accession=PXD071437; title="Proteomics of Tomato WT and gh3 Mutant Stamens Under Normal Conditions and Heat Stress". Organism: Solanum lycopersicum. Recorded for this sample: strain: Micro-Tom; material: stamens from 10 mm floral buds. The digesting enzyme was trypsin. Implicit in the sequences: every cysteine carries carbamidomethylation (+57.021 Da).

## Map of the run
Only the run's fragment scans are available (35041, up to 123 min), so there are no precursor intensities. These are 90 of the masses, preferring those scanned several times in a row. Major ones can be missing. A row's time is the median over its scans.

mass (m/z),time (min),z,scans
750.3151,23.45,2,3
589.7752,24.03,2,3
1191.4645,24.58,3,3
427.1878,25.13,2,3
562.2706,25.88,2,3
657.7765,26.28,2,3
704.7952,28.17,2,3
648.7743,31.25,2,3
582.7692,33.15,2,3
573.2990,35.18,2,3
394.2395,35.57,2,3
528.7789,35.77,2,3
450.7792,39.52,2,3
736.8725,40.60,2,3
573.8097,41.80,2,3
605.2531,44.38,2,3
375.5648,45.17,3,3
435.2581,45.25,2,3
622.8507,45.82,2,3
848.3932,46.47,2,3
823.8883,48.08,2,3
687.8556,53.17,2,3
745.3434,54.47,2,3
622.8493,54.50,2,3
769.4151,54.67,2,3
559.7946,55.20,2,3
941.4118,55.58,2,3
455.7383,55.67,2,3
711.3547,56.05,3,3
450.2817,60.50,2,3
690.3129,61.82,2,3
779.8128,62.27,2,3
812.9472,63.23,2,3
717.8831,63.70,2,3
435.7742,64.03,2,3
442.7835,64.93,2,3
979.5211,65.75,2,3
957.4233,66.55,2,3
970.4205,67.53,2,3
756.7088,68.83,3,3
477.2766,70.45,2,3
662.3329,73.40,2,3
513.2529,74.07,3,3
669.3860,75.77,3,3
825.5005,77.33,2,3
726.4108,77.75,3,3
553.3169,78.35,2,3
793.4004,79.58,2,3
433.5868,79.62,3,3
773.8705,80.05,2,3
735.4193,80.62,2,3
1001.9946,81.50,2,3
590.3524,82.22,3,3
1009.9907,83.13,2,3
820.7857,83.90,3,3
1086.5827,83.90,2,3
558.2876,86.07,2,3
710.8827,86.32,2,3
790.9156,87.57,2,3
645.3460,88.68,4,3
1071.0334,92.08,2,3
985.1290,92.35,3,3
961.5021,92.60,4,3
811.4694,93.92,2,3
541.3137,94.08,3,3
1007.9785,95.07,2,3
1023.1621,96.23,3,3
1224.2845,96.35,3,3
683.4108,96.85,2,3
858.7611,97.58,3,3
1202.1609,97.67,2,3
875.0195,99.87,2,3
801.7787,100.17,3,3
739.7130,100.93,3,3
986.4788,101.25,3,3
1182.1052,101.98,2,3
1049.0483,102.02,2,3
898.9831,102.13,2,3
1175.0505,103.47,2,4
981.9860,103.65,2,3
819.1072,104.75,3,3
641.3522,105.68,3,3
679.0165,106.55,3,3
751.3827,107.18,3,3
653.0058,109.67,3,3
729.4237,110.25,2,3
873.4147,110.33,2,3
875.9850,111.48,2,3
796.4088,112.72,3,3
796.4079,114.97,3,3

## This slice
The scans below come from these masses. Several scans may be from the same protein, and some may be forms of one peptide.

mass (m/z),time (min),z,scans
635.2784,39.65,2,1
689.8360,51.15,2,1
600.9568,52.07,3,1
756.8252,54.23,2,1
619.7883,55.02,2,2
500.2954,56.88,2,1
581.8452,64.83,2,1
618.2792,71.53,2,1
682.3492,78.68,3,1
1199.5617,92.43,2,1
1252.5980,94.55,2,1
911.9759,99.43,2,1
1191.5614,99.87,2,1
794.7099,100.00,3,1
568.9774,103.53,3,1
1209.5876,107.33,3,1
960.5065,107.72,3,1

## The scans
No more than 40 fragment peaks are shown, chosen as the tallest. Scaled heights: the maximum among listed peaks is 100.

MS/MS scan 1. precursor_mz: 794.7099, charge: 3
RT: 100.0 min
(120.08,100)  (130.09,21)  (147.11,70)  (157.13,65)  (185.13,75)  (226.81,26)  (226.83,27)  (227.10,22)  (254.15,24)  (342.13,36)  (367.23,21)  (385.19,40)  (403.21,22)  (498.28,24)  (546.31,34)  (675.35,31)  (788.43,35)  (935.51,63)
Potential peptides:
#1 ALMSLPEDGSESTEFIENWVK 0.90
Protein: Carbonic anhydrase (A0A3Q7F088)
Marked peaks: [(120.08, "F immonium"), (130.09, "y1-NH3"), (147.11, "y1"), (157.13, "a2"), (185.13, "b2"), (342.13, "internal PED"), (385.19, "b4-H2O"), (403.21, "b4"), (498.28, "b5-H2O"), (546.31, "y4"), (675.35, "y5"), (788.43, "y6"), (935.51, "y7")]

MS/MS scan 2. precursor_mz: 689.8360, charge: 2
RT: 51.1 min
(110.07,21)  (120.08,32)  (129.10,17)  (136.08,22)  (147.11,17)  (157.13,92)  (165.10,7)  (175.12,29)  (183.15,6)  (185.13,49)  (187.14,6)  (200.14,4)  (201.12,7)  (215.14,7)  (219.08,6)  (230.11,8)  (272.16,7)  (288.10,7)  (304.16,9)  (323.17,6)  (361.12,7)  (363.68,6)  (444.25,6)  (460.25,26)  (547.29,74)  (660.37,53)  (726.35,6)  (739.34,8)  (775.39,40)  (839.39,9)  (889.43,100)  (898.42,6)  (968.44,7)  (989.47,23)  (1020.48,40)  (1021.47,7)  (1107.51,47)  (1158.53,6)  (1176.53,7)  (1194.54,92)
Potential peptides:
#1 ALSSMNDISGVER 0.99
Protein: Pentacotripeptide-repeat region of PRORP domain-containing protein (LOC101257127, A0A3Q7IQF9)
Marked peaks: [(157.13, "a2"), (175.12, "y1"), (185.13, "b2"), (201.12, "internal LS"), (272.16, "b3"), (304.16, "y2"), (361.12, "internal MND"), (460.25, "y4"), (547.29, "y5"), (660.37, "y6"), (775.39, "y7"), (889.43, "y8"), (1020.48, "y9"), (1107.51, "y10"), (1176.53, "y11-H2O"), (1194.54, "y11")]

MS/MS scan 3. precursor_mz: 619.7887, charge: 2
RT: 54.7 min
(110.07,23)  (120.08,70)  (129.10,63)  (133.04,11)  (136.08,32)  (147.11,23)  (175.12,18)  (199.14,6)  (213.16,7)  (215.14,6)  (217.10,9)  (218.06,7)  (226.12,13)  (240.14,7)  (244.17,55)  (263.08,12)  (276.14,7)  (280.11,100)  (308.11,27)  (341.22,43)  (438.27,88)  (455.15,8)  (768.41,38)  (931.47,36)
Potential peptides:
#1 CFYGCLPPPK 0.99
Protein: Transmembrane protein (A0A3Q7IAF2)
Marked peaks: [(120.08, "F immonium"), (129.10, "y1-H2O"), (133.04, "a1"), (136.08, "Y immonium"), (147.11, "y1"), (218.06, "internal GC"), (244.17, "y2"), (280.11, "a2"), (308.11, "b2"), (341.22, "y3"), (438.27, "y4"), (768.41, "y7"), (931.47, "y8")]

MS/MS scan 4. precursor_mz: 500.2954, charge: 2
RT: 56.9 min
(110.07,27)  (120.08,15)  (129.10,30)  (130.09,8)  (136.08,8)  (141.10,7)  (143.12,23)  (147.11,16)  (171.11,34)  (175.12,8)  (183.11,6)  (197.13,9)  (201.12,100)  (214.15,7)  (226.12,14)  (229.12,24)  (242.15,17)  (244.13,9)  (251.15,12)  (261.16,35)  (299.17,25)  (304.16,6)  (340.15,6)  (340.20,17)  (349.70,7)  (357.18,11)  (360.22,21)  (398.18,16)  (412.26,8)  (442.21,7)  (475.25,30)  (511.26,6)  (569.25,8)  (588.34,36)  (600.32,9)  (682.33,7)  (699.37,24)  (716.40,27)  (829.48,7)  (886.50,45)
Potential peptides:
#1 IGIQIDVNK 0.99
Protein: Bifunctional inhibitor/plant lipid transfer protein/seed storage helical domain-containing protein (A0A3Q7J0W1)
Marked peaks: [(129.10, "y1-H2O"), (130.09, "y1-NH3"), (143.12, "a2"), (147.11, "y1"), (171.11, "b2"), (201.12, "internal ID-CO"), (214.15, "internal IQ-CO"), (229.12, "internal ID"), (242.15, "internal IQ"), (244.13, "y2-NH3"), (261.16, "y2"), (299.17, "internal GIQ"), (349.70, "y6-H2O²⁺"), (357.18, "internal QID"), (360.22, "y3"), (412.26, "b4"), (475.25, "y4"), (588.34, "y5"), (699.37, "y6-NH3"), (716.40, "y6"), (829.48, "y7"), (886.50, "y8")]

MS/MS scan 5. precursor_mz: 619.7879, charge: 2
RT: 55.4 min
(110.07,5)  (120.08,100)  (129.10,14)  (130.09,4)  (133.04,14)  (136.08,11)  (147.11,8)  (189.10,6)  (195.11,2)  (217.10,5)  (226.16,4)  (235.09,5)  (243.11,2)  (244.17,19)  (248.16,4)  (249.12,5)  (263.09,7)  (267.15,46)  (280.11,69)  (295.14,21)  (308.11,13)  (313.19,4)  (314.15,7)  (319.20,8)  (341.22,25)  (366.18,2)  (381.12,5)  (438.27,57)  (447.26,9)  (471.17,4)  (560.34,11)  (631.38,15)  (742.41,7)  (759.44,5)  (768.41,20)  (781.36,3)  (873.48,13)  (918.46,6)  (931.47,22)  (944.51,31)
Same precursor as scan 3. Shared peaks include that scan's b2, y1, y2, y3, y4, y7 and y8.
Potential peptides:
#1 CFYGCLPPPK 0.99
Protein: Transmembrane protein (A0A3Q7IAF2)
Marked peaks: [(120.08, "F immonium"), (129.10, "y1-H2O"), (130.09, "y1-NH3"), (133.04, "a1"), (136.08, "Y immonium"), (147.11, "y1"), (195.11, "internal PP"), (226.16, "y2-H2O"), (244.17, "y2"), (280.11, "a2"), (308.11, "b2"), (341.22, "y3"), (381.12, "internal YGC"), (438.27, "y4"), (471.17, "b3"), (768.41, "y7"), (931.47, "y8")]
Likely co-fragmented peptide: FFANQALQATK (2+), giving y2 248.16, b2 295.14, y3 319.20, b3 366.18, y4 447.26, y5 560.34, y6 631.38, y7 759.44, y8 873.48, y9 944.51

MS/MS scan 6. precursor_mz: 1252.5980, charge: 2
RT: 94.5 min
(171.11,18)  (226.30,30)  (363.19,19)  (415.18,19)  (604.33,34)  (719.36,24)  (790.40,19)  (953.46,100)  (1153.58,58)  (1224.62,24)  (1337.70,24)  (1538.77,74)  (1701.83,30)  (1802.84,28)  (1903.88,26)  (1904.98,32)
Potential peptides:
#1 VAEDWTTYSNLASIYADAGLTDK 0.99
Protein: Pentacotripeptide-repeat region of PRORP domain-containing protein (LOC101257127, A0A3Q7IQF9)
Marked peaks: [(171.11, "b2"), (363.19, "y3"), (415.18, "b4"), (604.33, "y6"), (719.36, "y7"), (790.40, "y8"), (953.46, "y9"), (1153.58, "y11"), (1224.62, "y12"), (1337.70, "y13"), (1538.77, "y15"), (1701.83, "y16")]

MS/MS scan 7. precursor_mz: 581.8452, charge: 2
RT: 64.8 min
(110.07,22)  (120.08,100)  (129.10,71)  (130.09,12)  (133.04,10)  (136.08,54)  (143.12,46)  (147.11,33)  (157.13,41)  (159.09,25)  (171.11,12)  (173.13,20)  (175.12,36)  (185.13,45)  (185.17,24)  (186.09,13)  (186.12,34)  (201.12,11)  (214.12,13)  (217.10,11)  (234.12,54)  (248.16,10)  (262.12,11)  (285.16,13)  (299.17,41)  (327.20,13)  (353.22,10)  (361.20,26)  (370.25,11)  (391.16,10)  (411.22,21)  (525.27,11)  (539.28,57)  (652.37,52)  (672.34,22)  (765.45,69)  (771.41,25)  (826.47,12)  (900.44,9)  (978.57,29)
Potential peptides:
#1 IANVLIGAYTK 0.99
Protein: Pentacotripeptide-repeat region of PRORP domain-containing protein (LOC101257127, A0A3Q7IQF9)
Marked peaks: [(129.10, "y1-H2O"), (130.09, "y1-NH3"), (136.08, "Y immonium"), (143.12, "internal IG-CO"), (147.11, "y1"), (157.13, "a2"), (171.11, "internal IG"), (185.13, "b2"), (186.09, "internal AN"), (186.12, "internal NV-CO"), (214.12, "internal NV"), (248.16, "y2"), (285.16, "internal ANV"), (299.17, "b3"), (327.20, "internal NVL"), (411.22, "y3"), (539.28, "y5"), (652.37, "y6"), (765.45, "y7"), (978.57, "y9")]

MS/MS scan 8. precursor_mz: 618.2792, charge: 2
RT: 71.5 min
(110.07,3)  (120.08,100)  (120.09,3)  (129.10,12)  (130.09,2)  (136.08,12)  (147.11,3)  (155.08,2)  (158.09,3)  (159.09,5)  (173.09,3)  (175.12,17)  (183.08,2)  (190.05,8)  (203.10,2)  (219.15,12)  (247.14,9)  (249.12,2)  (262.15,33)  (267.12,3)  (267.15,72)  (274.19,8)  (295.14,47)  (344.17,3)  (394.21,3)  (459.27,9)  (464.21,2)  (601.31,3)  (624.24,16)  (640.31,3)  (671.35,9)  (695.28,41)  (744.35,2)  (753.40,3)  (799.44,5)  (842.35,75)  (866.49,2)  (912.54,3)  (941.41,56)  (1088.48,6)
Potential peptides:
#1 FFVFACSDSR 0.99
Protein: Carbonic anhydrase (A0A3Q7F088)
Marked peaks: [(120.08, "F immonium"), (158.09, "y1-NH3"), (175.12, "y1"), (219.15, "internal FV-CO"), (247.14, "internal FV"), (262.15, "y2"), (267.15, "a2"), (295.14, "b2"), (394.21, "b3"), (464.21, "y4"), (624.24, "y5"), (695.28, "y6"), (842.35, "y7"), (941.41, "y8"), (1088.48, "y9")]

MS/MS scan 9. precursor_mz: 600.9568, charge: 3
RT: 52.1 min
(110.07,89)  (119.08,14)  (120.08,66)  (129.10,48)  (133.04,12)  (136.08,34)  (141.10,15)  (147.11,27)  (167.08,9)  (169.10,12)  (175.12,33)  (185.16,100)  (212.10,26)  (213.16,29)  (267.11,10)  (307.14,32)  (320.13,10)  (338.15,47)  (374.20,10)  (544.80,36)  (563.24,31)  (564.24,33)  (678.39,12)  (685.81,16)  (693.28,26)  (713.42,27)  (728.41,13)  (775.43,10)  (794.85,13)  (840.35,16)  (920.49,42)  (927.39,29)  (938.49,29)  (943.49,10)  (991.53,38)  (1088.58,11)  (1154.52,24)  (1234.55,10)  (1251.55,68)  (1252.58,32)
Potential peptides:
#1 VLAEHPNISFEEQCK 0.99
Protein: Carbonic anhydrase (A0A3Q7F088)
Marked peaks: [(110.07, "H immonium"), (120.08, "F immonium"), (129.10, "y1-H2O"), (133.04, "C(cam) immonium"), (147.11, "y1"), (185.16, "a2"), (212.10, "internal PN"), (213.16, "b2"), (267.11, "internal EH"), (307.14, "y2"), (320.13, "internal AEH-H2O"), (338.15, "internal AEH"), (564.24, "y4"), (685.81, "y11-H2O²⁺"), (693.28, "y5"), (794.85, "y13²⁺"), (840.35, "y6"), (927.39, "y7"), (943.49, "b9-H2O"), (1154.52, "y9"), (1234.55, "y10-NH3"), (1251.55, "y10")]

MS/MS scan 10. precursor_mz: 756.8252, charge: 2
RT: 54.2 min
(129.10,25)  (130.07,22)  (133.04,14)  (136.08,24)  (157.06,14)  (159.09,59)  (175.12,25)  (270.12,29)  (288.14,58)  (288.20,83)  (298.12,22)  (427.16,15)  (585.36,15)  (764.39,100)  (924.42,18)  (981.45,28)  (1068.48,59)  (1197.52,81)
Potential peptides:
#1 EWESGCPTYDIR 0.99
Protein: Pentacotripeptide-repeat region of PRORP domain-containing protein (LOC101257127, A0A3Q7IQF9)
Marked peaks: [(133.04, "C(cam) immonium"), (136.08, "Y immonium"), (159.09, "W immonium"), (175.12, "y1"), (288.14, "a2"), (288.20, "y2"), (298.12, "b2-H2O"), (427.16, "b3-H2O"), (764.39, "y6"), (924.42, "y7"), (981.45, "y8"), (1068.48, "y9"), (1197.52, "y10")]

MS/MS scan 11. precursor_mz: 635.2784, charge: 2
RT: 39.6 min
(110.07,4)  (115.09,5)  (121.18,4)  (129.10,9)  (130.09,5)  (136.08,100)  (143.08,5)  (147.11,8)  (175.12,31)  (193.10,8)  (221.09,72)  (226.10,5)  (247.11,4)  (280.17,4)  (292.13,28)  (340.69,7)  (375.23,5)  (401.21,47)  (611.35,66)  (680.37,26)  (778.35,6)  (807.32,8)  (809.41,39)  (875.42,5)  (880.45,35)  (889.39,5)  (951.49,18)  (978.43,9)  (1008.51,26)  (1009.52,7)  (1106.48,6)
Potential peptides: unassigned

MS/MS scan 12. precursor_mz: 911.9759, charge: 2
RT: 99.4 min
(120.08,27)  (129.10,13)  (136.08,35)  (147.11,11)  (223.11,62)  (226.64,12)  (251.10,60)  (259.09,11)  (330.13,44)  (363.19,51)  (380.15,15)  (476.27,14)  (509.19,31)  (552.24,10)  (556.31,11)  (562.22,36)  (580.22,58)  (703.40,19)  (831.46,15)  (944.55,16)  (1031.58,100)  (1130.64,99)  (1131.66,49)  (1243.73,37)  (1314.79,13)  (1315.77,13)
Potential peptides:
#1 SYEEAIVSLQNLISEK 0.99
Protein: Carbonic anhydrase (A0A3Q7F088)
Marked peaks: [(129.10, "y1-H2O"), (136.08, "Y immonium"), (147.11, "y1"), (223.11, "a2"), (251.10, "b2"), (259.09, "internal EE"), (330.13, "internal EEA"), (363.19, "y3"), (380.15, "b3"), (476.27, "y4"), (509.19, "b4"), (562.22, "b5-H2O"), (580.22, "b5"), (703.40, "y6"), (831.46, "y7"), (944.55, "y8"), (1031.58, "y9"), (1130.64, "y10"), (1243.73, "y11")]

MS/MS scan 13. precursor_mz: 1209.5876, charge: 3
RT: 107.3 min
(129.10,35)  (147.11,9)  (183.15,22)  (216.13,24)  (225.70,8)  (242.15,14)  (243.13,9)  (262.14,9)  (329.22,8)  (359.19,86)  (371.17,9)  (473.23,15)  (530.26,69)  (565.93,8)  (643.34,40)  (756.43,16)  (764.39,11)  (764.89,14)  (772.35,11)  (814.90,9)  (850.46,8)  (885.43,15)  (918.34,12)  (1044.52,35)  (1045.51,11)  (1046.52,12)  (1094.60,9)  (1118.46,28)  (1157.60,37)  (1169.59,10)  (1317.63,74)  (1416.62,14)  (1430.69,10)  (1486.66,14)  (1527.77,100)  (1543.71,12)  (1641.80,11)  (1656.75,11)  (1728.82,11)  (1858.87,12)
Potential peptides:
#1 LSKPDEQCCPSLAGLLESNPICLCQLLGNPDK 0.99
Protein: Bifunctional inhibitor/plant lipid transfer protein/seed storage helical domain-containing protein (A0A3Q7J0W1)
Marked peaks: [(129.10, "y1-H2O"), (147.11, "y1"), (216.13, "internal SK"), (242.15, "internal QL"), (243.13, "internal LE"), (262.14, "y2"), (329.22, "b3"), (359.19, "y3"), (371.17, "internal PIC"), (473.23, "y4"), (530.26, "y5"), (643.34, "y6"), (756.43, "y7"), (764.39, "y13²⁺"), (764.89, "y13²⁺ isotope"), (772.35, "b14²⁺"), (885.43, "b16²⁺"), (1044.52, "y9"), (1118.46, "b9"), (1157.60, "y10"), (1317.63, "y11"), (1486.66, "b13"), (1527.77, "y13"), (1543.71, "b14"), (1641.80, "y14"), (1656.75, "b15"), (1728.82, "y15")]

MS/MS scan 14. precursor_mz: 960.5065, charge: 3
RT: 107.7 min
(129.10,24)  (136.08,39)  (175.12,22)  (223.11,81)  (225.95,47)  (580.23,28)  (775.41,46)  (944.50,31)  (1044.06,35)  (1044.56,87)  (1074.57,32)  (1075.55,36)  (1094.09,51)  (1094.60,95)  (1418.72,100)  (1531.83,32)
Potential peptides:
#1 SYEEAIVSLQN(deam)LISEKGELGPFVAER 0.60
#2 SYEEAIVSLQ(deam)NLISEKGELGPFVAER 0.25
#3 anything else 0.15
Protein: Carbonic anhydrase (A0A3Q7F088)
Marked peaks for the first candidate: [(136.08, "Y immonium"), (175.12, "y1"), (223.11, "a2"), (580.23, "b5"), (775.41, "y7"), (944.50, "y17²⁺"), (1044.56, "y19²⁺"), (1074.57, "y10"), (1094.09, "y20²⁺"), (1094.60, "y20²⁺ isotope"), (1418.72, "y13"), (1531.83, "y14")]

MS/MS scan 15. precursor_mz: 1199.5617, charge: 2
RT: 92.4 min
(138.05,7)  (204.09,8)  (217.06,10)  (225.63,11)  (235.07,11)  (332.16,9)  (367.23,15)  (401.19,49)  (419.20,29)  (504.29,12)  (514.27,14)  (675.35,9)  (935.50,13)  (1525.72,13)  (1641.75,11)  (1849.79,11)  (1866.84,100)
Potential peptides:
#1 ALM(ox)SLPEDGSESTEFIENWVK 0.90
Protein: Carbonic anhydrase (A0A3Q7F088)
Marked peaks: [(217.06, "internal M(ox)S-H2O"), (235.07, "internal M(ox)S"), (332.16, "b3"), (401.19, "b4-H2O"), (419.20, "b4"), (514.27, "b5-H2O"), (675.35, "y5"), (935.50, "y7"), (1525.72, "y13"), (1866.84, "y16")]

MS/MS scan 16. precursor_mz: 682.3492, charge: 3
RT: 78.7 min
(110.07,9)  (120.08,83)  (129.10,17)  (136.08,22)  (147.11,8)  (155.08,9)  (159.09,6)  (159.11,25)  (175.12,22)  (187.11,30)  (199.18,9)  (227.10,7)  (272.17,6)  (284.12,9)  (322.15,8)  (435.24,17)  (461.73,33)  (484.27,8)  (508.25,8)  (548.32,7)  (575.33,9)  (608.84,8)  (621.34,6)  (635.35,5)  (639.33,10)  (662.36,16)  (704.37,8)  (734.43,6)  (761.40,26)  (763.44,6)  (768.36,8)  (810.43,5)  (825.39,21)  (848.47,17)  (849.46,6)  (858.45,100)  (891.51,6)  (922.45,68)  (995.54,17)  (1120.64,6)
Potential peptides:
#1 VSPSHILNFQPGEAFM(ox)VR 0.99
Protein: Carbonic anhydrase (A0A3Q7F088)
Marked peaks: [(110.07, "H immonium"), (120.08, "F immonium"), (155.08, "internal PG"), (159.11, "a2"), (175.12, "y1"), (187.11, "b2"), (284.12, "internal PGE"), (322.15, "internal PSH"), (435.24, "internal PSHI"), (461.73, "y8²⁺"), (508.25, "b5"), (548.32, "internal PSHIL"), (575.33, "y5-CH4SO"), (621.34, "b6"), (639.33, "y5"), (662.36, "internal PSHILN"), (704.37, "y6-CH4SO"), (734.43, "b7"), (761.40, "y7-CH4SO"), (768.36, "y6"), (825.39, "y7"), (848.47, "b8"), (858.45, "y8-CH4SO"), (922.45, "y8"), (995.54, "b9")]

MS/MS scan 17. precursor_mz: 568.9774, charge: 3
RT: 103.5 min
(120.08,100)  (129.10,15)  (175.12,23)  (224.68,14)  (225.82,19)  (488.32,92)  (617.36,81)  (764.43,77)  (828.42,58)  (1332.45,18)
Potential peptides:
#1 AKDELGVDIFESLLR 0.90
Protein: Pentacotripeptide-repeat region of PRORP domain-containing protein (LOC101257127, A0A3Q7IQF9)
Marked peaks: [(120.08, "F immonium"), (175.12, "y1"), (488.32, "y4"), (617.36, "y5"), (764.43, "y6"), (828.42, "b8")]

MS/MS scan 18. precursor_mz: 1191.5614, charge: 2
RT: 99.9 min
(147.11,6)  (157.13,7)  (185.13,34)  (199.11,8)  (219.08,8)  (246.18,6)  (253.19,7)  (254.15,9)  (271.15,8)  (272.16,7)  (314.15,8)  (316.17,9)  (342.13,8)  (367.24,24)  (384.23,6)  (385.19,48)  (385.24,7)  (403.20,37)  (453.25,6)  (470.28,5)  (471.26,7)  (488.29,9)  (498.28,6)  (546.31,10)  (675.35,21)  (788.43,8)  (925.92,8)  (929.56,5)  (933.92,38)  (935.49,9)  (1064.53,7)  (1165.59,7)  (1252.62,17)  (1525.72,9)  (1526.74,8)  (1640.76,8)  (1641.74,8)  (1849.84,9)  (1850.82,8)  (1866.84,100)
Same neutral mass as scan 1, in a different charge state and at about the same time. Recurring here: that scan's b2, b4, y1, y4, y5, y6 and y7.
Potential peptides:
#1 ALMSLPEDGSESTEFIENWVK 0.99
Protein: Carbonic anhydrase (A0A3Q7F088)
Marked peaks: [(147.11, "y1"), (157.13, "a2"), (185.13, "b2"), (219.08, "internal MS"), (246.18, "y2"), (316.17, "b3"), (342.13, "internal PED"), (385.19, "b4-H2O"), (403.20, "b4"), (498.28, "b5-H2O"), (546.31, "y4"), (675.35, "y5"), (788.43, "y6"), (933.92, "y16²⁺"), (935.49, "y7"), (1064.53, "y8"), (1165.59, "y9"), (1252.62, "y10"), (1525.72, "y13"), (1640.76, "y14"), (1866.84, "y16")]

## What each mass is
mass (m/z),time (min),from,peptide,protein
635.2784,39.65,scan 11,unlabelled,-
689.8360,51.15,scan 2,ALSSMNDISGVER,Pentacotripeptide-repeat region of PRORP domain-containing protein (A0A3Q7IQF9)
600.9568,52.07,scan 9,VLAEHPNISFEEQCK,Carbonic anhydrase (A0A3Q7F088)
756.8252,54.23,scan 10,EWESGCPTYDIR,Pentacotripeptide-repeat region of PRORP domain-containing protein (A0A3Q7IQF9)
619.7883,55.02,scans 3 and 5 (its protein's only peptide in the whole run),CFYGCLPPPK,Transmembrane protein (A0A3Q7IAF2) (rests on one peptide)
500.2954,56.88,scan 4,IGIQIDVNK,Bifunctional inhibitor/plant lipid transfer protein/seed storage helical domain-containing protein (A0A3Q7J0W1)
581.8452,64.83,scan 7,IANVLIGAYTK,Pentacotripeptide-repeat region of PRORP domain-containing protein (A0A3Q7IQF9)
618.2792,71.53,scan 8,FFVFACSDSR,Carbonic anhydrase (A0A3Q7F088)
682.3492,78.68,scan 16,VSPSHILNFQPGEAFM(ox)VR,Carbonic anhydrase (A0A3Q7F088)
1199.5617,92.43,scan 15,ALM(ox)SLPEDGSESTEFIENWVK,Carbonic anhydrase (A0A3Q7F088)
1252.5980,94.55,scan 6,VAEDWTTYSNLASIYADAGLTDK,Pentacotripeptide-repeat region of PRORP domain-containing protein (A0A3Q7IQF9)
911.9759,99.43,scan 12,SYEEAIVSLQNLISEK,Carbonic anhydrase (A0A3Q7F088)
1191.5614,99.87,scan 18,ALMSLPEDGSESTEFIENWVK,Carbonic anhydrase (A0A3Q7F088)
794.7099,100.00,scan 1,ALMSLPEDGSESTEFIENWVK,Carbonic anhydrase (A0A3Q7F088)
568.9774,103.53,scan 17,AKDELGVDIFESLLR,Pentacotripeptide-repeat region of PRORP domain-containing protein (A0A3Q7IQF9)
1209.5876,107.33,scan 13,LSKPDEQCCPSLAGLLESNPICLCQLLGNPDK,Bifunctional inhibitor/plant lipid transfer protein/seed storage helical domain-containing protein (A0A3Q7J0W1)
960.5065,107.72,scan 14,SYEEAIVSLQN(deam)LISEKGELGPFVAER (uncertain),Carbonic anhydrase (A0A3Q7F088)

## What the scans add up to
- Scans 1, 8, 9, 12, 14, 15, 16 and 18: 6 peptides of Carbonic anhydrase (A0A3Q7F088). These scans cover residues 16-41, 92-119, 165-185 and 194-208 of its 266 residues.
- Scans 2, 6, 7, 10 and 17: 5 peptides of Pentacotripeptide-repeat region of PRORP domain-containing protein (LOC101257127, A0A3Q7IQF9). These scans cover residues 204-216, 227-249, 326-348 and 441-455 of its 492 residues.
- Scans 4 and 13: 2 peptides of Bifunctional inhibitor/plant lipid transfer protein/seed storage helical domain-containing protein (A0A3Q7J0W1). These scans cover residues 76-116 of its 194 residues.